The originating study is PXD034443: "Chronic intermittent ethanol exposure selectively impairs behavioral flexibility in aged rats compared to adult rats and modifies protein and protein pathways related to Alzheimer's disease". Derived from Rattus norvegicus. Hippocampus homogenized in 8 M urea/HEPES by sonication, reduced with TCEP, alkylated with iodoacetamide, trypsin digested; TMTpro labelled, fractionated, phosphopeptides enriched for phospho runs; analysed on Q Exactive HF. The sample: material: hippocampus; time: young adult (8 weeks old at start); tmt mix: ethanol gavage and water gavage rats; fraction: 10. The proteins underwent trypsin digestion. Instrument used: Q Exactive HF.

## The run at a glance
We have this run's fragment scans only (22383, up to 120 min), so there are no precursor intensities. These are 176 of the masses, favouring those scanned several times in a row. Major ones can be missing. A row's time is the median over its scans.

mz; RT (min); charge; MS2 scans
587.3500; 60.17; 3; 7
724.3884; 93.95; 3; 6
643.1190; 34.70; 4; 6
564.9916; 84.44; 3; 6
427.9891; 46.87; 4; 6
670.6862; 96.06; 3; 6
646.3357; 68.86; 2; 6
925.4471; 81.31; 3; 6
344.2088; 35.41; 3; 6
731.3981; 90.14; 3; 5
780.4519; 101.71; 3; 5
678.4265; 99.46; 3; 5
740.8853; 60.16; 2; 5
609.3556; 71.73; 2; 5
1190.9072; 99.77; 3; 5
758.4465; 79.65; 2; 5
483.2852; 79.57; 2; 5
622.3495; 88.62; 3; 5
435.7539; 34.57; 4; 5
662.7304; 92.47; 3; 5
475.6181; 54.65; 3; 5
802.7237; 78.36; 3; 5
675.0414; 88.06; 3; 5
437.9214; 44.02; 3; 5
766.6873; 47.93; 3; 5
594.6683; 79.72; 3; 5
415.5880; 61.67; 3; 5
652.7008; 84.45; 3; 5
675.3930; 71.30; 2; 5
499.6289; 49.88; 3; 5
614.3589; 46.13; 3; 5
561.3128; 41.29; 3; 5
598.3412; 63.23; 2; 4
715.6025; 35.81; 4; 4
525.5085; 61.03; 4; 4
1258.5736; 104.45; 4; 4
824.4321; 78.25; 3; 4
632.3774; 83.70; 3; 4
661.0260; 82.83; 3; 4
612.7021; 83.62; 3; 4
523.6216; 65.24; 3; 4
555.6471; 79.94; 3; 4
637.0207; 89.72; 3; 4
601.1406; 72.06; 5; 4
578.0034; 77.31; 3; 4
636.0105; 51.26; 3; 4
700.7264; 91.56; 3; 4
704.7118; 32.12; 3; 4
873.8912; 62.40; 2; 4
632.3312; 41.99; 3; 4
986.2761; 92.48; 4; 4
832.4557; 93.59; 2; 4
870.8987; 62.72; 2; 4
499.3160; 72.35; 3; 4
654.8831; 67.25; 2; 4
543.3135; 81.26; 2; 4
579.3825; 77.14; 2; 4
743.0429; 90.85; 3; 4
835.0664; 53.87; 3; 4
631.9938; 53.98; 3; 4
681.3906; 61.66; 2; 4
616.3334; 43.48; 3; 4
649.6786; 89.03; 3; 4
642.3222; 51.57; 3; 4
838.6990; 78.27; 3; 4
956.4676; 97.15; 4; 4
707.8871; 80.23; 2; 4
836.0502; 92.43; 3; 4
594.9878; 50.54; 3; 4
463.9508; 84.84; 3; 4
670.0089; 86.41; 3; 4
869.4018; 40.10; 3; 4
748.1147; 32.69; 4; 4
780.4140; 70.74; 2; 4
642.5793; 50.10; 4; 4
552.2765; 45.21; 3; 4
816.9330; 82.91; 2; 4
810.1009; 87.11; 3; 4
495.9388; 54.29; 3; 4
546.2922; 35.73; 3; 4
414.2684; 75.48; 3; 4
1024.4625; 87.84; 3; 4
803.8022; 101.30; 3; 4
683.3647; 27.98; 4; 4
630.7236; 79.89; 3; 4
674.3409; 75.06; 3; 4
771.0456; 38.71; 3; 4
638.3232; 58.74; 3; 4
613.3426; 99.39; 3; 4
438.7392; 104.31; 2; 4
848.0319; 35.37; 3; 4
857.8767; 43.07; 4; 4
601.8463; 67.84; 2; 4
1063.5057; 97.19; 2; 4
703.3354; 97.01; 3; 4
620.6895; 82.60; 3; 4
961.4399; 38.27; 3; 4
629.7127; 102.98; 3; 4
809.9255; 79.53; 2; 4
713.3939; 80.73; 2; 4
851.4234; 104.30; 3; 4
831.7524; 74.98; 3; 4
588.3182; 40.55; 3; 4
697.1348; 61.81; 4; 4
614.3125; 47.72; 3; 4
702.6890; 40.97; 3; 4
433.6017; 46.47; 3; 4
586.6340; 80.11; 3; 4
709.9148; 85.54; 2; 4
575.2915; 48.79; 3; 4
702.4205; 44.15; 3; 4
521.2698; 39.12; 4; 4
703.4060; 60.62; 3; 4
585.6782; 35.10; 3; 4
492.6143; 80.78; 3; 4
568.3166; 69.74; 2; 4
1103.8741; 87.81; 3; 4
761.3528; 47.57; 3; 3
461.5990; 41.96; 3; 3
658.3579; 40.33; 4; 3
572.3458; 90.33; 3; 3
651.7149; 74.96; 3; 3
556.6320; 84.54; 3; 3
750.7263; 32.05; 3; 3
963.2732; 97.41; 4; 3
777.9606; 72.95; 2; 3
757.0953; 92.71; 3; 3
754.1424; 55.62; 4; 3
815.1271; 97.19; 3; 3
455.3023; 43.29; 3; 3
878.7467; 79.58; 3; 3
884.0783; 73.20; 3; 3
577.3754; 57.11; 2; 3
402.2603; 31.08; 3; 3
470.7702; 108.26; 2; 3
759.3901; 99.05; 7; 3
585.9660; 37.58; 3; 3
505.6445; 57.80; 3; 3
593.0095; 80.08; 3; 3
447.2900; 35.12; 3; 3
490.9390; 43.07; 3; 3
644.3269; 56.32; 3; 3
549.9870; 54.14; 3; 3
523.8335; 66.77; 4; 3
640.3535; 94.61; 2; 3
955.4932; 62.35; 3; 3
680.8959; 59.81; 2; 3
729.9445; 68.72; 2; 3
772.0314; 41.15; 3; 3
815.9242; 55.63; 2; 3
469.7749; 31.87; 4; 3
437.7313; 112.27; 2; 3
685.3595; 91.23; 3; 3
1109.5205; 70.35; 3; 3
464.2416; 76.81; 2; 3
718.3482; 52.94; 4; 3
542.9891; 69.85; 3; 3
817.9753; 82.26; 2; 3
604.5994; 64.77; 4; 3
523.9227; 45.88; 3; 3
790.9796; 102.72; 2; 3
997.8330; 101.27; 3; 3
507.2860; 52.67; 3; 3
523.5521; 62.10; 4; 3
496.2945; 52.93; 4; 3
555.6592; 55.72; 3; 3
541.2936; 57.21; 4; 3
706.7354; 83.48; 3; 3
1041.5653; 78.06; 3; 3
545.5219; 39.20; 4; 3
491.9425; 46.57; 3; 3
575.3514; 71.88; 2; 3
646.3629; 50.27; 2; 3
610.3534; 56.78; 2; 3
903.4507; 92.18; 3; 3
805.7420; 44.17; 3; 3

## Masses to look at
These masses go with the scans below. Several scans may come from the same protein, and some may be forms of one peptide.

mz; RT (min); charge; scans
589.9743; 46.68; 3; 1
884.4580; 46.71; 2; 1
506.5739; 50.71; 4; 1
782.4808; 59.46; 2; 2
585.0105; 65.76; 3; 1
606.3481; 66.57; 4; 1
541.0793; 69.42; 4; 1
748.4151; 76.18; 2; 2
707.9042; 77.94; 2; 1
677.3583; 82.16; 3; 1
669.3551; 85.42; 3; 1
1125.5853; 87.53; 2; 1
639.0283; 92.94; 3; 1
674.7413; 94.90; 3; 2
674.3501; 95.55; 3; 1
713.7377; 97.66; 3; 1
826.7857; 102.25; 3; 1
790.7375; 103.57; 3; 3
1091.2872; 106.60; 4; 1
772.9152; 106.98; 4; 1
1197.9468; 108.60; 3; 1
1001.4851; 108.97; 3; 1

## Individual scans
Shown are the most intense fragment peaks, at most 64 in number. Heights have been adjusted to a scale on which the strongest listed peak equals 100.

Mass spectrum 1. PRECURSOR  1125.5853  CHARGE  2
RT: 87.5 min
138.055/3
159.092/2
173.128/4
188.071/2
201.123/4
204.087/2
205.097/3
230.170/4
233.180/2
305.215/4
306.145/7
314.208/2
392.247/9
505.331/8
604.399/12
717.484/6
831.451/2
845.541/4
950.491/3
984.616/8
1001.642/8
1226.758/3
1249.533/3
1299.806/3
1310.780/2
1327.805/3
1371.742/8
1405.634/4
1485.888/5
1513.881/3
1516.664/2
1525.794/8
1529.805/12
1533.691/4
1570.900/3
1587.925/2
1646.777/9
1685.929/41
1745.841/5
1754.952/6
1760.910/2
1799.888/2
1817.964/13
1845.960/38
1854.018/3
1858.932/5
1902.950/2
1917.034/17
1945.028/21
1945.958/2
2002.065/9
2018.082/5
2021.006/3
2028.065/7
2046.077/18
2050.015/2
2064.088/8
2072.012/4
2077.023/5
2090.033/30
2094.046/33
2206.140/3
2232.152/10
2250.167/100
Interpreted peaks: 159.09 [imm(W)]; 173.13 [internal-VT-CO]; 201.12 [internal-VT]; 205.10 [y1]; 305.22 [tag ion]; 306.15 [y2]; 392.25 [b1]; 505.33 [b2]; 604.40 [b3]; 717.48 [b4]; 845.54 [b5]; 984.62 [b6-NH3]; 1001.64 [b6]; 1226.76 [b8]; 1249.53 [y10]; 1299.81 [a9]; 1310.78 [b9-NH3]; 1327.81 [b9]; 1405.63 [y11]; 1485.89 [a10]; 1513.88 [b10]; 1516.66 [y12-NH3]; 1533.69 [y12]; 1570.90 [b11]; 1646.78 [y13]; 1685.93 [b12]; 1745.84 [y14]; 1817.96 [a13]; 1845.96 [b13]; 1858.93 [y15]; 1917.03 [a14]; 1945.03 [b14]; 2018.08 [a15]; 2028.07 [b15-H2O]; 2046.08 [b15]; 2250.17 [precursor]
Call: (+304.21)-SLVLQRPQTWGDC(+57.02)VTW, confident, 99%
From: Ubiquitin-like modifier-activating enzyme 1 (Uba1, Q5U300)

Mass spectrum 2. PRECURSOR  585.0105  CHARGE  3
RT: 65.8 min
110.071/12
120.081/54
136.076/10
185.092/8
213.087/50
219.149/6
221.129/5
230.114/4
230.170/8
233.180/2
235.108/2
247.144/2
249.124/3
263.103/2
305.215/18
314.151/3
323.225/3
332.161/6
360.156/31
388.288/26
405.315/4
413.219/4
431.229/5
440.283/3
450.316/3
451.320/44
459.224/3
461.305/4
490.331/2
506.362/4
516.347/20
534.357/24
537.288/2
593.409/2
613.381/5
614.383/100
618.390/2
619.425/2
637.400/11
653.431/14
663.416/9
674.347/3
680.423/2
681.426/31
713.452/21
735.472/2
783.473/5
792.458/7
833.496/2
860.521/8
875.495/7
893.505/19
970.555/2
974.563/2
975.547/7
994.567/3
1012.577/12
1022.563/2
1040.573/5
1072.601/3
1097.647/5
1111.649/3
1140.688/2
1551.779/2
Interpreted peaks: 120.08 [imm(F)]; 136.08 [imm(Y)]; 185.09 [internal-PD-CO]; 213.09 [internal-PD]; 219.15 [internal-FV-CO]; 221.13 [internal-TF-CO]; 235.11 [internal-DF-CO]; 247.14 [internal-FV]; 249.12 [internal-TF]; 263.10 [internal-DF]; 305.22 [tag ion]; 360.16 [internal-FPD]; 405.32 [a1]; 451.32 [y1]; 459.22 [internal-PDFV]; 506.36 [a2]; 516.35 [b2-H2O]; 534.36 [b2]; 614.38 [y2]; 653.43 [a3]; 663.42 [b3-H2O]; 681.43 [b3]; 713.45 [y3]; 860.52 [y4]; 875.50 [b5-H2O]; 893.51 [b5]; 975.55 [y5]; 1012.58 [a6]; 1022.56 [b6-H2O]; 1040.57 [b6]; 1072.60 [y6]
Call: K(+304.21)TFPDFVYK(+304.21), probable, 85%; (+304.21)-KTFPDFVYK(+304.21), unlikely, 15%
From: Dihydropyrimidinase-related protein 4 (Dpysl4, Q62951)

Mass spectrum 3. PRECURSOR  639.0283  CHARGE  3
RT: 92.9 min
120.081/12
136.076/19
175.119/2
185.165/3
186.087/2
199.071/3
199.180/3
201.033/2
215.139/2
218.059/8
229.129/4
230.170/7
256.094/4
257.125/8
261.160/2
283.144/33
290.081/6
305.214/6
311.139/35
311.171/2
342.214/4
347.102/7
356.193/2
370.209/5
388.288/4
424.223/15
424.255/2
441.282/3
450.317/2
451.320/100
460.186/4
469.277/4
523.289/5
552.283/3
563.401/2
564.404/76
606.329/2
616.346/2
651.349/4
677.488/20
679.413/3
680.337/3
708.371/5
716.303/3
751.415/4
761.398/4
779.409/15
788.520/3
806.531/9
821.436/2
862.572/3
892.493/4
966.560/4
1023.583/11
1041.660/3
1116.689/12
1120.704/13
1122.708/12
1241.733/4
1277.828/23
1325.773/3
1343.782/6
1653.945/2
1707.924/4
Interpreted peaks: 120.08 [imm(F)]; 136.08 [imm(Y)]; 186.09 [internal-GAG]; 218.06 [internal-GC(+57.02)]; 257.13 [internal-GAGA]; 261.16 [internal-FL]; 283.14 [a2]; 290.08 [internal-C(+57.02)E]; 305.21 [tag ion]; 311.14 [b2]; 347.10 [internal-GC(+57.02)E]; 424.22 [b3]; 451.32 [y1]; 460.19 [internal-IGC(+57.02)E]; 523.29 [b4]; 564.40 [y2]; 651.35 [b6]; 677.49 [y3]; 708.37 [b7]; 751.42 [a8]; 761.40 [b8-H2O]; 779.41 [b8]; 788.52 [y4-H2O]; 806.53 [y4]; 892.49 [b9]; 966.56 [y5]; 1023.58 [y6]
Call: YFLVGAGAIGC(+57.02)ELLK(+304.21), confident, 99%
From: Ubiquitin-like modifier-activating enzyme 1 (Uba1, Q5U300)

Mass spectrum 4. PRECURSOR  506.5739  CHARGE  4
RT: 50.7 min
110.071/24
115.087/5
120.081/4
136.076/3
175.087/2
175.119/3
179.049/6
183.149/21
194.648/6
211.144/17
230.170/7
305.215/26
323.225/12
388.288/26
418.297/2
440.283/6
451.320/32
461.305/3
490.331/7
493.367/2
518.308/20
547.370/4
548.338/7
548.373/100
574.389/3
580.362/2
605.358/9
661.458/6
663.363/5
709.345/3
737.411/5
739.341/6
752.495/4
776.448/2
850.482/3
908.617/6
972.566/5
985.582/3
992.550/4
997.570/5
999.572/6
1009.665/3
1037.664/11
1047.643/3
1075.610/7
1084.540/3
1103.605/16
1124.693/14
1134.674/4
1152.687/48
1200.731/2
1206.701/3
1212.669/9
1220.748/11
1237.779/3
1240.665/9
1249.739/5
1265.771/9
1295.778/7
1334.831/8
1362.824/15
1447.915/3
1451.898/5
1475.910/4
Interpreted peaks: 305.22 [tag ion]; 451.32 [y1]; 548.34 [b2]; 548.37 [y2]; 605.36 [internal-K(+304.21)DG]; 661.46 [y3]; 663.36 [b3]; 1037.66 [internal-K(+304.21)DGK(+304.21)]; 1124.69 [a5]; 1134.67 [b5-H2O]; 1152.69 [b5]; 1249.74 [b6]; 1334.83 [a7]; 1362.82 [b7]; 1447.92 [a8]; 1475.91 [b8]
Call: DK(+304.21)DGK(+304.21)PLLPK(+304.21), confident, 99%
From: Calpastatin (Cast, P27321)

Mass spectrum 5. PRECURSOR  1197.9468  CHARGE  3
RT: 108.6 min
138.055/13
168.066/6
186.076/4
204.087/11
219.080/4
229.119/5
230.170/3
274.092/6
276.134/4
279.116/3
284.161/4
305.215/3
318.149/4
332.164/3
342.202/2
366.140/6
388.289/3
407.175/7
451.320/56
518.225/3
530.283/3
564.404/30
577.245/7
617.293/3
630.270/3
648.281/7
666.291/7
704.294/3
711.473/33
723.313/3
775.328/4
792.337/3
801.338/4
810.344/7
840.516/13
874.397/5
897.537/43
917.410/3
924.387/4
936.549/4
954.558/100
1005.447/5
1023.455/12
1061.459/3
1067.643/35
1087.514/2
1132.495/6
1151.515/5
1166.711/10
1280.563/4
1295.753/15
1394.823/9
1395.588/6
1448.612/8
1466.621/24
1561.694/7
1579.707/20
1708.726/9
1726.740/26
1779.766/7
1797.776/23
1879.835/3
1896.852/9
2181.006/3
Interpreted peaks: 219.08 [internal-M(+15.99)A]; 229.12 [internal-VE]; 276.13 [internal-FQ]; 279.12 [b2]; 305.22 [tag ion]; 318.15 [internal-M(+15.99)AV]; 332.16 [internal-ALM(+15.99)]; 342.20 [internal-LVE]; 407.18 [b3]; 451.32 [y1]; 564.40 [y2]; 577.25 [b5-H2O]; 648.28 [b6-H2O]; 666.29 [b6]; 711.47 [y3]; 723.31 [b7]; 792.34 [b8-H2O]; 810.34 [b8]; 840.52 [y4]; 897.54 [y5]; 924.39 [b10]; 936.55 [y6-H2O]; 954.56 [y6]; 1005.45 [b11-H2O]; 1023.46 [b11]; 1067.64 [y7]; 1151.52 [b12]; 1166.71 [y8]; 1280.56 [b13]; 1295.75 [y9]; 1394.82 [y10]; 1395.59 [b14]; 1448.61 [b15-H2O]; 1466.62 [b15]; 1561.69 [b16-H2O]; 1579.71 [b16]; 1708.73 [b17-H2O]; 1726.74 [b17]; 1779.77 [b18-H2O]; 1797.78 [b18]; 1879.84 [b19-NH3]; 1896.85 [b19]
Call: MFQSTAGSGGVQEDALM(+15.99)AVSTLVEVLGGEFLK(+304.21), confident, 99%
From: Importin subunit beta-1 (Kpnb1, P52296)

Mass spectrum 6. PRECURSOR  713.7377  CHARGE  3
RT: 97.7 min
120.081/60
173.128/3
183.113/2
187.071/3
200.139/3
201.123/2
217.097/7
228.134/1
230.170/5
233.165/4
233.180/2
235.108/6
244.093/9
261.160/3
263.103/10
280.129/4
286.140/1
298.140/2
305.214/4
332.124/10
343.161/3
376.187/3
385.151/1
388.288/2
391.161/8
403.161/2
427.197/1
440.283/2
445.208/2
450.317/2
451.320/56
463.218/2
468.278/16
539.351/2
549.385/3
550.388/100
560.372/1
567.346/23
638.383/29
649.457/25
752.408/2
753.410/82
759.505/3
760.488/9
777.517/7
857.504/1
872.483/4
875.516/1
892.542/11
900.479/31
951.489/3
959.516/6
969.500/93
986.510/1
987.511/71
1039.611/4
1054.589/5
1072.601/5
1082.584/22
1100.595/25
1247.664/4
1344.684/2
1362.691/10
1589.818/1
Interpreted peaks: 120.08 [imm(F)]; 173.13 [internal-SL-CO]; 183.11 [internal-SL-H2O]; 187.07 [internal-AD]; 200.14 [internal-QV-CO]; 201.12 [internal-SL]; 217.10 [internal-FS-H2O]; 228.13 [internal-QV]; 233.17 [internal-LF-CO]; 235.11 [internal-FS]; 244.09 [internal-DQ]; 261.16 [internal-LF]; 263.10 [internal-DF]; 286.14 [internal-VAD]; 305.21 [tag ion]; 343.16 [internal-DQV]; 376.19 [internal-LFD]; 391.16 [internal-FDQ]; 440.28 [a1]; 451.32 [y1]; 463.22 [internal-DFSL]; 468.28 [b1]; 539.35 [a2]; 550.39 [y2]; 567.35 [b2]; 638.38 [b3]; 649.46 [y3]; 753.41 [b4]; 759.51 [y4-H2O]; 760.49 [y4-NH3]; 777.52 [y4]; 872.48 [a5]; 875.52 [y5-NH3]; 892.54 [y5]; 900.48 [b5]; 959.52 [a6]; 969.50 [b6-H2O]; 987.51 [b6]; 1039.61 [y6]; 1072.60 [a7]; 1082.58 [b7-H2O]; 1100.60 [b7]; 1247.66 [b8]; 1344.68 [b9-H2O]; 1362.69 [b9]; 1589.82 [b11]
Call: (+304.21)-YVADFSLFDQVVK(+304.21), confident, 99%
From: ATP-sensitive inward rectifier potassium channel 10 (Kcnj10, P49655)

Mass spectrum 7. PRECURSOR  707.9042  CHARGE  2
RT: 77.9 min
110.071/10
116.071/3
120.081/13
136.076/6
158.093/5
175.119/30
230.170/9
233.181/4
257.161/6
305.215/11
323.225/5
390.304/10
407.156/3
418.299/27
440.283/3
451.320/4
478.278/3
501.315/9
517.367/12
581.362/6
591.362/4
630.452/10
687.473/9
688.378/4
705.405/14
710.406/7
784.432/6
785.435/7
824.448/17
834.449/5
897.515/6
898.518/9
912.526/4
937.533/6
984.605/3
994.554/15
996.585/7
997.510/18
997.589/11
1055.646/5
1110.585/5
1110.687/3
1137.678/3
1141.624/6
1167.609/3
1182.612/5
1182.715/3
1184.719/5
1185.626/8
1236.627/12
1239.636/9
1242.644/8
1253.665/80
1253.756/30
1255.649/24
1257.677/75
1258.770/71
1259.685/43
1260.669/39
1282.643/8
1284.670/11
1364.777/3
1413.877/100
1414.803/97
Interpreted peaks: 120.08 [imm(F)]; 136.08 [imm(Y)]; 158.09 [y1-NH3]; 175.12 [y1]; 257.16 [y2-NH3]; 305.22 [tag ion]; 390.30 [a1]; 407.16 [internal-YEN]; 418.30 [b1]; 478.28 [y4]; 581.36 [b2]; 591.36 [y5]; 688.38 [y6-NH3]; 705.41 [y6]; 710.41 [b3]; 824.45 [b4]; 834.45 [y7]; 937.53 [b5]; 994.55 [b6]; 997.51 [y8]; 1141.62 [b7]; 1414.80 [precursor]
Call: (+304.21)-LYENLGFVR, confident, 99%
From: N-alpha-acetyltransferase 30 (Naa30, D3ZWS6)
Looks chimeric with: (+304.21)-LVLGPEAALAR [z=2] - 501.32 [y5]; 517.37 [b2]; 630.45 [b3]; 687.47 [b4]; 784.43 [y8]; 897.52 [y9]; 984.61 [b7]; 996.59 [y10]; 1055.65 [b8]

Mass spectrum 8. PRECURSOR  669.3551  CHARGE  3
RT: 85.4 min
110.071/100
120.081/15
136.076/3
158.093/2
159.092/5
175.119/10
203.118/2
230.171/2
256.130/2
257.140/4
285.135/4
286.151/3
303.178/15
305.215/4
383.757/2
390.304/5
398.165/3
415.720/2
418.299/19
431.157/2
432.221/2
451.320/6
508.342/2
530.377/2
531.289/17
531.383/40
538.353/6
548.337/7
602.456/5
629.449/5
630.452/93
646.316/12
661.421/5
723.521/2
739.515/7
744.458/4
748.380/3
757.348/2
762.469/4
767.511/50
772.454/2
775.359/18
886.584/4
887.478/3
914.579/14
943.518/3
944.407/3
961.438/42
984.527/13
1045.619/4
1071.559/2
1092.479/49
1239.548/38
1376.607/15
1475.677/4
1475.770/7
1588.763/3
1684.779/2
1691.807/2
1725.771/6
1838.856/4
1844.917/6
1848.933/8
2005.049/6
Interpreted peaks: 110.07 [imm(H)]; 120.08 [imm(F)]; 158.09 [y1-NH3]; 159.09 [imm(W)]; 175.12 [y1]; 257.14 [y4-H2O(2+)]; 285.14 [internal-HF]; 286.15 [y2-NH3]; 303.18 [y2]; 305.22 [tag ion]; 390.30 [a1]; 418.30 [b1]; 431.16 [internal-WED]; 432.22 [y3]; 531.29 [y4]; 531.38 [b2]; 602.46 [a3]; 630.45 [b3]; 646.32 [y5]; 739.52 [a4]; 757.35 [y6-H2O]; 767.51 [b4]; 775.36 [y6]; 886.58 [a5]; 914.58 [b5]; 944.41 [y7-NH3]; 961.44 [y7]; 1045.62 [b6]; 1092.48 [y8]; 1239.55 [y9]; 1376.61 [y10]; 1475.68 [y11]; 1475.77 [b9]; 1588.76 [y12]
Call: (+304.21)-IIVHFMWEDVEQR, confident, 99%
From: RCG37273, isoform CRA_a (Uqcc1, M0RAB6)
Looks chimeric with: (+304.21)-AATITATSPGALWGLDR [z=3] - 548.34 [b3]; 661.42 [b4]; 762.47 [b5]; 887.48 [y8]; 984.53 [y9]; 1071.56 [y10]

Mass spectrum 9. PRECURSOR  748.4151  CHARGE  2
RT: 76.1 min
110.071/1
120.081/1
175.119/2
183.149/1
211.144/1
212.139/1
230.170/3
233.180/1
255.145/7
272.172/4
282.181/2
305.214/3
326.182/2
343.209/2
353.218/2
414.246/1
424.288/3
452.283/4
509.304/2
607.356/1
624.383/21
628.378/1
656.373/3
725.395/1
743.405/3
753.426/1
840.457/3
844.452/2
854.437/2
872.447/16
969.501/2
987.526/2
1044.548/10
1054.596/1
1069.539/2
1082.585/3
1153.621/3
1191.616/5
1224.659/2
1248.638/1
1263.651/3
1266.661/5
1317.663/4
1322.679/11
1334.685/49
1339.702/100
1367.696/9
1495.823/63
Interpreted peaks: 120.08 [imm(F)]; 175.12 [y1]; 255.15 [y2-NH3]; 272.17 [y2]; 282.18 [internal-PLA]; 305.21 [tag ion]; 326.18 [y3-NH3]; 343.21 [y3]; 353.22 [internal-PLAA]; 414.25 [y4]; 424.29 [a1]; 452.28 [b1]; 509.30 [b2]; 607.36 [y6-NH3]; 624.38 [y6]; 628.38 [a3]; 656.37 [b3]; 725.40 [b4-H2O]; 743.41 [b4]; 753.43 [y7]; 840.46 [y8]; 844.45 [a5]; 854.44 [b5-H2O]; 872.45 [b5]; 969.50 [b6]; 987.53 [y9]; 1044.55 [y10]; 1054.60 [a7]; 1082.59 [b7]; 1153.62 [b8]; 1224.66 [b9]; 1495.82 [precursor]
Call: (+304.21)-FGFSEPLAAPR, confident, 99%
From: Ubiquitin-like modifier-activating enzyme 1 (Uba1, Q5U300)

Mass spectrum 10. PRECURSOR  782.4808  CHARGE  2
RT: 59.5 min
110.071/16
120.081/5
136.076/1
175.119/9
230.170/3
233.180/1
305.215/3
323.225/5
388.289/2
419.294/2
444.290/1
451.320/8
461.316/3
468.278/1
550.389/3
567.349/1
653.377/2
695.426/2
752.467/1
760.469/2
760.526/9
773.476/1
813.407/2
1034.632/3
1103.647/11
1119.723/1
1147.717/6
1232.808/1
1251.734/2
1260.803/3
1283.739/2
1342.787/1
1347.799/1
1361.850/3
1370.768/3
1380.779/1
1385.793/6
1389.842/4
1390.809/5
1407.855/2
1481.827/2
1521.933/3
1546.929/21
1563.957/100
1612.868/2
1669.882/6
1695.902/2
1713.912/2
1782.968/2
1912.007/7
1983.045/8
Interpreted peaks: 136.08 [imm(Y)]; 175.12 [y1]; 305.22 [tag ion]; 461.32 [b1]; 695.43 [b9(2+)]; 773.48 [precursor-H2O(2+)]; 1034.63 [b6]; 1103.65 [y9]; 1119.72 [a7]; 1147.72 [b7]; 1232.81 [a8]; 1260.80 [b8]; 1361.85 [a9]; 1389.84 [b9]; 1563.96 [precursor]
Call: (+304.21)-RPYTVILIER, confident, 99%
From: Ribosome maturation protein SBDS (Sbds, Q5RK30)

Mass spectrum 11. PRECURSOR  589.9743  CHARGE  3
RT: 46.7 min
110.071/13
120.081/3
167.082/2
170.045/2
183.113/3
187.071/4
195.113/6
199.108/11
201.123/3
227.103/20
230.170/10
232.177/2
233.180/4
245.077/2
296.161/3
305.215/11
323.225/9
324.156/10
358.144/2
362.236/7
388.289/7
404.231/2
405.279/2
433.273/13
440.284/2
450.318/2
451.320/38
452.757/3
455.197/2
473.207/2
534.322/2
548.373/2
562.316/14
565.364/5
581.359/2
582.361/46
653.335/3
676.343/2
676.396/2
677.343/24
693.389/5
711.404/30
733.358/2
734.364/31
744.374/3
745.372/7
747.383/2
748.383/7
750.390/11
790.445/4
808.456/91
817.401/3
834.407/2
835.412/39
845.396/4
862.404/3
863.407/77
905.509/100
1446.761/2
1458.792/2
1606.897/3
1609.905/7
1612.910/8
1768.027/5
Interpreted peaks: 187.07 [internal-GE]; 195.11 [internal-PP]; 199.11 [internal-EP-CO]; 227.10 [internal-EP]; 245.08 [internal-EN(+0.98)]; 305.22 [tag ion]; 324.16 [internal-EPP]; 358.14 [internal-PEM]; 362.24 [b1]; 405.28 [a2]; 433.27 [b2]; 451.32 [y1]; 455.20 [internal-PPEM]; 534.32 [a3]; 562.32 [b3]; 582.36 [y2]; 677.34 [b4]; 693.39 [y3-H2O]; 711.40 [y3]; 734.36 [b5]; 790.45 [y4-H2O]; 808.46 [y4]; 835.41 [a6]; 845.40 [b6-H2O]; 863.41 [b6]; 905.51 [y5]
Call: (+304.21)-GAEN(+0.98)GEPPEMK(+304.21), confident, 99%
From: Spartin (Spart, E9PT90)

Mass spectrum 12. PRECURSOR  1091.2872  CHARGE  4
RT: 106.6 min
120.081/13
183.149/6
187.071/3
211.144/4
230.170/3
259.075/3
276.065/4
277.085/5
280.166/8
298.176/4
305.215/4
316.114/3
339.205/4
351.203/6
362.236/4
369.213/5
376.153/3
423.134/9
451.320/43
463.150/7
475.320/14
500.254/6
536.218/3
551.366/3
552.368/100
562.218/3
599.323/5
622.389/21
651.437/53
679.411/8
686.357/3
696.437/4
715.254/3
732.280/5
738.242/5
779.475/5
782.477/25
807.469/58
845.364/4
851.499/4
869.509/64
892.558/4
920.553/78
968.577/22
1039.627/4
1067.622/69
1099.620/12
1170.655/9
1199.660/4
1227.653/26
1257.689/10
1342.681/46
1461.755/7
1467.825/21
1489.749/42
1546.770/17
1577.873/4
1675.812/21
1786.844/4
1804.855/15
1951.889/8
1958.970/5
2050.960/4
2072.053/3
Interpreted peaks: 120.08 [imm(F)]; 183.15 [internal-PL-CO]; 187.07 [internal-GE]; 211.14 [internal-PL]; 259.08 [internal-EM(+15.99)-H2O]; 276.07 [internal-C(+57.02)D]; 277.09 [internal-EM(+15.99)]; 280.17 [internal-PLS-H2O]; 298.18 [internal-PLS]; 305.22 [tag ion]; 316.11 [internal-GEE]; 339.21 [internal-QPL]; 362.24 [b1]; 369.21 [internal-PLSA]; 376.15 [internal-EM(+15.99)V]; 423.13 [internal-FC(+57.02)D]; 451.32 [y1]; 463.15 [internal-GEEM(+15.99)]; 475.32 [b2]; 500.25 [internal-PLSAM]; 536.22 [internal-LFC(+57.02)D]; 552.37 [y2]; 599.32 [internal-PLSAMV]; 622.39 [b3]; 651.44 [y3]; 679.41 [b4]; 779.48 [a5]; 782.48 [y4]; 807.47 [b5]; 851.50 [y5-H2O]; 869.51 [y5]; 892.56 [a6]; 920.55 [b6]; 968.58 [y6]; 1039.63 [a7]; 1067.62 [b7]; 1099.62 [y7]; 1170.66 [y8]; 1199.66 [a8]; 1227.65 [b8]; 1257.69 [y9]; 1342.68 [b9]; 1461.76 [a10]; 1467.83 [y11]; 1489.75 [b10]; 1546.77 [b11]; 1577.87 [y12-H2O]; 1675.81 [b12]; 1786.84 [b13-H2O]; 1804.86 [b13]; 1951.89 [b14]; 2050.96 [b15]
Call: (+304.21)-GLFGQLFC(+57.02)DFGEEM(+15.99)VLTDSNGEQPLSAMVSMVTK(+304.21), confident, 99%
From: Ubiquitin-like modifier-activating enzyme 1 (Uba1, Q5U300)

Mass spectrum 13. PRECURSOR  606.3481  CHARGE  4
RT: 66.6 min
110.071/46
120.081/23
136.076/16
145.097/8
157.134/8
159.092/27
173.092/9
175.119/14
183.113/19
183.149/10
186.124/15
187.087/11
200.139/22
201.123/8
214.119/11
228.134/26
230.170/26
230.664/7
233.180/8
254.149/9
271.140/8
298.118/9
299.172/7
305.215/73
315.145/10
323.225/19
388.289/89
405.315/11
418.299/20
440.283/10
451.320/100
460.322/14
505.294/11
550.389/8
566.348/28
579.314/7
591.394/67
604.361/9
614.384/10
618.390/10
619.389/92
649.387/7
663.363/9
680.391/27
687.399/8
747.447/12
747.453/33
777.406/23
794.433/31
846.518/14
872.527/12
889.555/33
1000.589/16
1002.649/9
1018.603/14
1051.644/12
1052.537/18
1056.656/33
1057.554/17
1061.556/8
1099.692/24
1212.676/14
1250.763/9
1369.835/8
Interpreted peaks: 159.09 [imm(W)]; 271.14 [internal-NVG]; 299.17 [internal-AIN]; 305.22 [tag ion]; 405.32 [a1]; 451.32 [y1]; 566.35 [y2]; 591.39 [a2]; 619.39 [b2]; 663.36 [y3-NH3]; 680.39 [y3]; 747.45 [b3]; 777.41 [y4-NH3]; 794.43 [y4]; 846.52 [b4]; 1000.59 [b6-H2O]; 1018.60 [b6]; 1061.56 [y7-NH3]
Call: K(+304.21)WQVTAINVGNINNDK(+304.21), probable, 90%; (+304.21)-KWQVTAINVGNINNDK(+304.21), unlikely, 5%
From: Glutamate receptor 2 (Gria2, P19491)

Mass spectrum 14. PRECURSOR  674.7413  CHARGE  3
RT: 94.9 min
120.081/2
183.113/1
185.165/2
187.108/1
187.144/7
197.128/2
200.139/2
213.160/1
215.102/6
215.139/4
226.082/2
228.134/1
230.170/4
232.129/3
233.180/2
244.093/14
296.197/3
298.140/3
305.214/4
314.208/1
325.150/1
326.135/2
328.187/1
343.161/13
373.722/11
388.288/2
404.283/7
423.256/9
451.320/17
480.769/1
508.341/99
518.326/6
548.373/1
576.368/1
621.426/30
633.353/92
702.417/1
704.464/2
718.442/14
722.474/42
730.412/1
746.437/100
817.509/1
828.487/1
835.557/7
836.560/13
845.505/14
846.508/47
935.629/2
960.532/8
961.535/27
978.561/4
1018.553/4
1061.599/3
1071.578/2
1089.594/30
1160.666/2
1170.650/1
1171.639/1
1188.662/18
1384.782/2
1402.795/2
Interpreted peaks: 185.17 [internal-IV-CO]; 187.11 [internal-VD-CO]; 187.14 [internal-IT-CO]; 197.13 [internal-IT-H2O]; 200.14 [internal-QV-CO]; 213.16 [internal-IV]; 215.10 [internal-VD]; 215.14 [internal-IT]; 228.13 [internal-QV]; 244.09 [internal-DQ]; 296.20 [internal-VIT-H2O]; 305.21 [tag ion]; 314.21 [internal-VIT]; 328.19 [internal-DIV]; 343.16 [internal-NDI]; 404.28 [b1]; 451.32 [y1]; 508.34 [y2]; 518.33 [b2]; 621.43 [y3]; 633.35 [b3]; 704.46 [y4-H2O]; 718.44 [a4]; 722.47 [y4]; 746.44 [b4]; 817.51 [a5]; 828.49 [b5-NH3]; 835.56 [y5]; 845.51 [b5]; 960.53 [b6]
Call: (+304.21)-VNDIVDQVITIGK(+304.21), confident, 99%
From: Glutamate receptor 2 (Gria2, P19491)

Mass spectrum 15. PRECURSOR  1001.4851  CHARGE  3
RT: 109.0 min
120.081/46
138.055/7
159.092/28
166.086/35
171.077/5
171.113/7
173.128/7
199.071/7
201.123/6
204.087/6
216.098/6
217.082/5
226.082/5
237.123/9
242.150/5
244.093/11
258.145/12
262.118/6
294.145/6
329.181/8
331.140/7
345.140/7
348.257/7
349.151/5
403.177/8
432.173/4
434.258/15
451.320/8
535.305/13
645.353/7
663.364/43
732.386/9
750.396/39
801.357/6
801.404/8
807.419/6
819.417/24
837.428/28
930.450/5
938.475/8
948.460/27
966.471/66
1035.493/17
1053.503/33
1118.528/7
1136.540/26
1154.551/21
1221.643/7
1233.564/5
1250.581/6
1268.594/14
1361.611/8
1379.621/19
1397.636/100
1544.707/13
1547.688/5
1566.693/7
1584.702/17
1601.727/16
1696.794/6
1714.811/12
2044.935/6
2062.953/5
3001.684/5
Interpreted peaks: 120.08 [imm(F)]; 159.09 [imm(W)]; 166.09 [y1]; 171.11 [internal-GI]; 173.13 [internal-SL-CO]; 199.07 [internal-SE-H2O]; 201.12 [internal-SL]; 216.10 [internal-QS]; 217.08 [internal-SE]; 226.08 [internal-NE-H2O]; 237.12 [y2]; 242.15 [internal-LGA]; 244.09 [internal-NE]; 258.15 [internal-SLG]; 262.12 [internal-FN]; 294.15 [y3]; 329.18 [internal-SLGA]; 331.14 [internal-FNS-H2O]; 345.14 [internal-TNE]; 349.15 [internal-FNS]; 432.17 [internal-QSSE]; 434.26 [b1]; 535.31 [b2]; 645.35 [b3-H2O]; 663.36 [b3]; 732.39 [b4-H2O]; 750.40 [b4]; 819.42 [b5-H2O]; 837.43 [b5]; 938.48 [a6]; 948.46 [b6-H2O]; 966.47 [b6]; 1035.49 [b7-H2O]; 1053.50 [b7]; 1136.54 [b8-H2O]; 1154.55 [b8]; 1250.58 [b9-H2O]; 1268.59 [b9]; 1379.62 [b10-H2O]; 1397.64 [b10]; 1544.71 [b11]; 1584.70 [b12-NH3]; 1601.73 [b12]; 1696.79 [b13-H2O]; 1714.81 [b13]; 2044.94 [b16-H2O]; 2062.95 [b16]
Call: (+304.21)-ETQSSESTNEFGIFNSLWFSLGAF, confident, 99%
From: Glutamate receptor 2 (Gria2, P19491)

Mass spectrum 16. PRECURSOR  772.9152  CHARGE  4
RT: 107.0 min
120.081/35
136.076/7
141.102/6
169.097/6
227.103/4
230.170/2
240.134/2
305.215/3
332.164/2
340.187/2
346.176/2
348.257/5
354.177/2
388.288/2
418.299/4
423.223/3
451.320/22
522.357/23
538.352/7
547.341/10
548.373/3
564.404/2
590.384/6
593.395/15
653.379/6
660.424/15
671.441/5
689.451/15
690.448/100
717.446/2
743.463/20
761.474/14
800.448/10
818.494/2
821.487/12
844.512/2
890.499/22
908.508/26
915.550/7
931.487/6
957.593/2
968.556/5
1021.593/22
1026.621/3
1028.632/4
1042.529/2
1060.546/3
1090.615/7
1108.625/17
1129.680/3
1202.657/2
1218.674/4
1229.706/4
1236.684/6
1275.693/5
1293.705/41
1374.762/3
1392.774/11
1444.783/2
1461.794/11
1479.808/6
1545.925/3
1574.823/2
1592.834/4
Interpreted peaks: 120.08 [imm(F)]; 136.08 [imm(Y)]; 141.10 [internal-PA-CO]; 169.10 [internal-PA]; 240.13 [internal-PAA]; 305.22 [tag ion]; 332.16 [internal-SML]; 418.30 [b1]; 451.32 [y1]; 522.36 [y2]; 547.34 [b2]; 593.40 [y3]; 660.42 [b3]; 690.45 [y4]; 743.46 [b4-H2O]; 761.47 [b4]; 821.49 [y5]; 844.51 [b5-CH4SO]; 890.50 [b5-H2O]; 908.51 [b5]; 957.59 [b6-CH4SO]; 968.56 [y6]; 1021.59 [b6]; 1090.62 [b7-H2O]; 1108.63 [b7]; 1202.66 [y8]; 1218.67 [b8-H2O]; 1229.71 [b9-CH4SO]; 1236.68 [b8]; 1275.69 [b9-H2O]; 1293.71 [b9]; 1374.76 [b10-H2O]; 1392.77 [b10]; 1461.79 [b11-H2O]; 1479.81 [b11]; 1592.83 [b12-H2O]
Call: (+304.21)-LEITM(+15.99)LSQGVSMLYSFFMPAAK(+304.21), confident, 99%
From: Ubiquitin-like modifier-activating enzyme 1 (Uba1, Q5U300)

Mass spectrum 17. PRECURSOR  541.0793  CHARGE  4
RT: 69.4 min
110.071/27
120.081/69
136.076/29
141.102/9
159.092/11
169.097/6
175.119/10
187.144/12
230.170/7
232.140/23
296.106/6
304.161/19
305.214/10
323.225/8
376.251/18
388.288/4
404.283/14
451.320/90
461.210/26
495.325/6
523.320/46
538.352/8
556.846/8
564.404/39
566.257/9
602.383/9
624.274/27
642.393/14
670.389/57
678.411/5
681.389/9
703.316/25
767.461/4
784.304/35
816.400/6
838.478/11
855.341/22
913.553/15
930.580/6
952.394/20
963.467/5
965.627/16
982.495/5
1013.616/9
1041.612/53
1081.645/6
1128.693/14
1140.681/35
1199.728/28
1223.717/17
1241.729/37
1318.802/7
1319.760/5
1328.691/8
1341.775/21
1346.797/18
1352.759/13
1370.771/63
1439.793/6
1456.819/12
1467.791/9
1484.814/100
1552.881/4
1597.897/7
Interpreted peaks: 305.21 [tag ion]; 451.32 [y1]; 564.40 [y2]; 913.55 [b5]; 1013.62 [a6]; 1041.61 [b6]; 1140.68 [b7]; 1223.72 [b8-H2O]; 1241.73 [b8]; 1352.76 [b9-H2O]; 1370.77 [b9]; 1456.82 [a10]; 1467.79 [b10-NH3]; 1484.81 [b10]; 1597.90 [b11]
Call: (+304.21)-RPNLQQVTENLIK(+304.21), confident, 99%
From: BMP/retinoic acid-inducible neural-specific protein 2 (Brinp2, Q8K1M8)

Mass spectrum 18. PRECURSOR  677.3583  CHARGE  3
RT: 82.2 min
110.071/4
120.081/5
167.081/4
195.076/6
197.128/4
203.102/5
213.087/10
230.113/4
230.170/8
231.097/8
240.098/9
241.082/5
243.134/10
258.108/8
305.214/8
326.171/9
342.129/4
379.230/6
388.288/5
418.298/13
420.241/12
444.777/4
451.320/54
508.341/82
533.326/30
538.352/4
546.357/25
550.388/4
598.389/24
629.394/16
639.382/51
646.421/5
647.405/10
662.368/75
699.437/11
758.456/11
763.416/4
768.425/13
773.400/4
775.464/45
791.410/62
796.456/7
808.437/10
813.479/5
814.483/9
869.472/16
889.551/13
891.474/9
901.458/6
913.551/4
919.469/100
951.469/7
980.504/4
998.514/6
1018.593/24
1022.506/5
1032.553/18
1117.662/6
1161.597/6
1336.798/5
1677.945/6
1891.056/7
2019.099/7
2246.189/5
Interpreted peaks: 203.10 [internal-ET-CO]; 213.09 [internal-ET-H2O]; 230.11 [internal-EQ-CO]; 231.10 [internal-ET]; 240.10 [internal-EQ-H2O]; 243.13 [internal-LE]; 258.11 [internal-EQ]; 305.21 [tag ion]; 420.24 [b1]; 451.32 [y1]; 508.34 [y2]; 533.33 [b2]; 639.38 [y3]; 662.37 [b3]; 763.42 [a4]; 768.43 [y4]; 773.40 [b4-H2O]; 791.41 [b4]; 869.47 [y5]; 891.47 [a5]; 901.46 [b5-H2O]; 919.47 [b5]; 980.50 [y6-H2O]; 998.51 [y6]; 1032.55 [b6]; 1161.60 [b7]
Call: (+304.21)-DLEEQIETEMGK(+304.21), confident, 99%
From: Coiled-coil domain-containing protein 22 (Ccdc22, P86182)
Looks chimeric with: (+304.21)-IQTQIEVVNTFK(+304.21) [z=3] - 546.36 [b2]; 598.39 [y2]; 647.41 [b3]; 699.44 [y3]; 775.46 [b4]; 813.48 [y4]

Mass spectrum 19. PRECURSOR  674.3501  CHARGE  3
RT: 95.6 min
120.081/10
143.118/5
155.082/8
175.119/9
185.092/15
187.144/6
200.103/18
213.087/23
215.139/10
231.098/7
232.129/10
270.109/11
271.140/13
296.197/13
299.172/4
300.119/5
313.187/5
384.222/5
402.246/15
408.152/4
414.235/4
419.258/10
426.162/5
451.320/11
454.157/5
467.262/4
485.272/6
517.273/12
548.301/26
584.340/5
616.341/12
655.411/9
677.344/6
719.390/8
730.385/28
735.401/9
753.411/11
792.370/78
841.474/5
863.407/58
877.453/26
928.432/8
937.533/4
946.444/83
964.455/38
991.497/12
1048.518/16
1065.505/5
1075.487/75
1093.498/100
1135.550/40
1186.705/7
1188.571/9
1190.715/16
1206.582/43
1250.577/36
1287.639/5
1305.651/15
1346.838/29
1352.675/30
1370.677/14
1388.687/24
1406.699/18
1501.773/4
Interpreted peaks: 187.14 [internal-TL-CO]; 200.10 [internal-AQ]; 213.09 [internal-TE-H2O]; 215.14 [internal-TL]; 231.10 [internal-TE]; 232.13 [y2]; 271.14 [internal-AQA]; 299.17 [internal-QAV]; 313.19 [internal-LAQ]; 384.22 [internal-LAQA]; 414.24 [internal-TLAQ]; 419.26 [b1]; 548.30 [b2]; 677.34 [b3]; 792.37 [b4]; 863.41 [b5]; 946.44 [b6-H2O]; 964.46 [b6]; 1065.51 [a7]; 1075.49 [b7-H2O]; 1093.50 [b7]; 1188.57 [b8-H2O]; 1206.58 [b8]; 1287.64 [b9-H2O]; 1305.65 [b9]; 1388.69 [b10-H2O]; 1406.70 [b10]; 1501.77 [b11-H2O]
Call: (+304.21)-NEEDATELVTLAQAVN, confident, 99%
From: Ubiquitin-like modifier-activating enzyme 1 (Uba1, Q5U300)

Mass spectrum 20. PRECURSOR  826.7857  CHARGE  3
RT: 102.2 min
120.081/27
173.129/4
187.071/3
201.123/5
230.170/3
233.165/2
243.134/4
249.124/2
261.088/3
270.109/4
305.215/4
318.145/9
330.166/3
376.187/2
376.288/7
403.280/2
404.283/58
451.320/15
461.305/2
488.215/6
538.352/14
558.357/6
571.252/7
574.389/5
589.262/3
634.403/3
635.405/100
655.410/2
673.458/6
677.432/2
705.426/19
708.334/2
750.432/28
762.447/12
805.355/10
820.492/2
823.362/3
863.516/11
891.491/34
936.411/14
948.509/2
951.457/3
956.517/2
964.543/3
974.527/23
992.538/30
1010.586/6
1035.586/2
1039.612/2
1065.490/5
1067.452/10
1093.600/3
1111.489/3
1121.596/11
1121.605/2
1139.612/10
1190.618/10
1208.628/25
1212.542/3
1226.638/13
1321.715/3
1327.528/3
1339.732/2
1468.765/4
Interpreted peaks: 120.08 [imm(F)]; 173.13 [internal-SL-CO]; 187.07 [internal-GE]; 201.12 [internal-SL]; 243.13 [internal-LE]; 249.12 [internal-TF]; 305.22 [tag ion]; 330.17 [internal-SLE]; 376.19 [internal-FLD]; 376.29 [a1]; 404.28 [b1]; 451.32 [y1]; 488.22 [internal-PGFGE]; 538.35 [y2]; 558.36 [b3]; 589.26 [internal-PGFGET]; 635.41 [y3]; 677.43 [a4]; 705.43 [b4]; 750.43 [y4]; 762.45 [b5]; 863.52 [y5]; 891.49 [b6]; 964.54 [a7]; 974.53 [b7-H2O]; 992.54 [b7]; 1010.59 [y6]; 1121.60 [b8-H2O]; 1139.61 [b8]; 1208.63 [b9-H2O]; 1226.64 [b9]; 1321.72 [b10-H2O]; 1339.73 [b10]; 1468.77 [b11]
Call: (+304.21)-VPGFGETFSLEFLDPSK(+304.21), confident, 99%
From: Lysosomal phospholipase A and acyltransferase (Pla2g15, Q675A5)

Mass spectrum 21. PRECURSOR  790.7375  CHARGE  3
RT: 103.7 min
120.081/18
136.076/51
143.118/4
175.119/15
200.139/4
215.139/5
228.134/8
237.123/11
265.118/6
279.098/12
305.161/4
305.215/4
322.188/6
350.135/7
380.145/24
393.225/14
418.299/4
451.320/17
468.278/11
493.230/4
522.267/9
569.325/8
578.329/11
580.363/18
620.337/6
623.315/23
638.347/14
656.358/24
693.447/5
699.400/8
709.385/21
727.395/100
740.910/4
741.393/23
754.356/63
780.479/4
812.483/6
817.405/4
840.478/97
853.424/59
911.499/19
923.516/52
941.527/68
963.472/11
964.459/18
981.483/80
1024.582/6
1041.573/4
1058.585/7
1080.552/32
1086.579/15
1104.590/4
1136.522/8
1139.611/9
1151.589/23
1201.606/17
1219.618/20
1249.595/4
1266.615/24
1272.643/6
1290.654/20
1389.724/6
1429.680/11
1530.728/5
Interpreted peaks: 120.08 [imm(F)]; 136.08 [imm(Y)]; 175.12 [y1]; 200.14 [internal-VQ-CO]; 215.14 [internal-LT]; 228.13 [internal-VQ]; 237.12 [internal-TY-CO]; 265.12 [internal-TY]; 279.10 [internal-YD]; 305.16 [y2-NH3]; 305.22 [tag ion]; 322.19 [y2]; 350.14 [internal-YDA]; 380.15 [internal-TYD]; 393.23 [y3]; 468.28 [b1]; 493.23 [internal-LTYD]; 522.27 [y4]; 569.33 [b2]; 623.32 [y5]; 638.35 [b3-H2O]; 656.36 [b3]; 699.40 [a4]; 709.39 [b4-H2O]; 727.40 [b4]; 754.36 [y6]; 812.48 [a5]; 840.48 [b5]; 853.42 [y7]; 923.52 [b6-H2O]; 941.53 [b6]; 963.47 [y8-H2O]; 964.46 [y8-NH3]; 981.48 [y8]; 1080.55 [y9]; 1086.58 [b7-H2O]; 1104.59 [b7]; 1151.59 [y10]; 1201.61 [b8-H2O]; 1219.62 [b8]; 1249.60 [y11-NH3]; 1266.62 [y11]; 1272.64 [b9-H2O]; 1290.65 [b9]; 1389.72 [b10]; 1429.68 [y12]; 1530.73 [y13]
Call: (+304.21)-YTSALTYDAVQVMTEAFR, confident, 99%
From: Glutamate receptor 2 (Gria2, P19491)
Looks chimeric with: (+304.21)-LC(+57.02)YVALDFEQEMATAASSSSLEK(+304.21) [z=4] - 451.32 [y1]; 578.33 [b2]; 580.36 [y2]; 693.45 [y3]; 741.39 [b3]; 780.48 [y4]; 911.50 [b5]; 1024.58 [b6]; 1041.57 [y7]; 1139.61 [b7]

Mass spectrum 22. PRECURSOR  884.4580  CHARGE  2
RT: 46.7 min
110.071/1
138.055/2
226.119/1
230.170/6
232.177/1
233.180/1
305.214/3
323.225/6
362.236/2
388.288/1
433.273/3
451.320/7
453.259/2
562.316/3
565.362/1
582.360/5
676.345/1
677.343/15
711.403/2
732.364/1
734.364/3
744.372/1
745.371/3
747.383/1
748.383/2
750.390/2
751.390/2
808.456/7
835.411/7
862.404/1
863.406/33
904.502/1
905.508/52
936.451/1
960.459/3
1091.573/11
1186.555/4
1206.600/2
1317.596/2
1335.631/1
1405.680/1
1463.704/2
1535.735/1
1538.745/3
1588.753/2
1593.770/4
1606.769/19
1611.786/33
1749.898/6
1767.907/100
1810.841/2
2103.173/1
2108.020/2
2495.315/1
The same neutral mass as scan 11, at another charge and at about the same time. Recurring here: that scan's b4, b5, b6, y1, y2, y3, y4 and y5.
Interpreted peaks: 305.21 [tag ion]; 362.24 [b1]; 433.27 [b2]; 451.32 [y1]; 453.26 [y5(2+)]; 562.32 [b3]; 582.36 [y2]; 677.34 [b4]; 711.40 [y3]; 734.36 [b5]; 808.46 [y4]; 835.41 [a6]; 863.41 [b6]; 905.51 [y5]; 960.46 [b7]; 1091.57 [y7]; 1186.56 [b9]; 1206.60 [y8]; 1317.60 [b10]; 1335.63 [y9]; 1767.91 [precursor]
Call: (+304.21)-GAEN(+0.98)GEPPEMK(+304.21), confident, 99%
From: Spartin (Spart, E9PT90)

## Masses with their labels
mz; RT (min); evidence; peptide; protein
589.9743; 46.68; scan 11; (+304.21)-GAEN(+0.98)GEPPEMK(+304.21); Spart
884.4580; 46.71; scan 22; (+304.21)-GAEN(+0.98)GEPPEMK(+304.21); Spart
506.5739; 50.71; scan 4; DK(+304.21)DGK(+304.21)PLLPK(+304.21); Cast
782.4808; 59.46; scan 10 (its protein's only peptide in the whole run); (+304.21)-RPYTVILIER; Sbds (rests on one peptide)
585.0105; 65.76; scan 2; K(+304.21)TFPDFVYK(+304.21) (site uncertain); Dpysl4
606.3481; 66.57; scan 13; K(+304.21)WQVTAINVGNINNDK(+304.21) (site uncertain); Gria2
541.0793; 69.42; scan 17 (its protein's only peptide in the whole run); (+304.21)-RPNLQQVTENLIK(+304.21); Brinp2 (rests on one peptide)
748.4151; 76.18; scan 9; (+304.21)-FGFSEPLAAPR; Uba1
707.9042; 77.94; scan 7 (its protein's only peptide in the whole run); (+304.21)-LYENLGFVR; Naa30 (rests on one peptide)
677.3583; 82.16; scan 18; (+304.21)-DLEEQIETEMGK(+304.21); Ccdc22
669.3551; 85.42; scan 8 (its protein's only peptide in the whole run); (+304.21)-IIVHFMWEDVEQR; Uqcc1 (rests on one peptide)
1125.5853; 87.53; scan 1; (+304.21)-SLVLQRPQTWGDC(+57.02)VTW; Uba1
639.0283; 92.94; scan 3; YFLVGAGAIGC(+57.02)ELLK(+304.21); Uba1
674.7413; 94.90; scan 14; (+304.21)-VNDIVDQVITIGK(+304.21); Gria2
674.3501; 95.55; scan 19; (+304.21)-NEEDATELVTLAQAVN; Uba1
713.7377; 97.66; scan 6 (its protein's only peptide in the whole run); (+304.21)-YVADFSLFDQVVK(+304.21); Kcnj10 (rests on one peptide)
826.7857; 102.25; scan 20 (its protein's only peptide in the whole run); (+304.21)-VPGFGETFSLEFLDPSK(+304.21); Pla2g15 (rests on one peptide)
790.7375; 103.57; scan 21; (+304.21)-YTSALTYDAVQVMTEAFR; Gria2
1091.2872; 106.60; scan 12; (+304.21)-GLFGQLFC(+57.02)DFGEEM(+15.99)VLTDSNGEQPLSAMVSMVTK(+304.21); Uba1
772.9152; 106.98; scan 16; (+304.21)-LEITM(+15.99)LSQGVSMLYSFFMPAAK(+304.21); Uba1
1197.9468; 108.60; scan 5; MFQSTAGSGGVQEDALM(+15.99)AVSTLVEVLGGEFLK(+304.21); Kpnb1
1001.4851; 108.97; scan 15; (+304.21)-ETQSSESTNEFGIFNSLWFSLGAF; Gria2

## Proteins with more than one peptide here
- Scans 1, 3, 9, 12, 16 and 19: 6 peptides of Ubiquitin-like modifier-activating enzyme 1 (Uba1, Q5U300). These scans cover residues 193-226, 351-366, 471-485, 694-709, 934-944 and 985-1006 of its 1058 residues.
- Scans 13, 14, 15 and 21: 4 peptides of Glutamate receptor 2 (Gria2, P19491). These scans cover residues 172-187, 216-228, 295-312 and 582-605 of its 883 residues.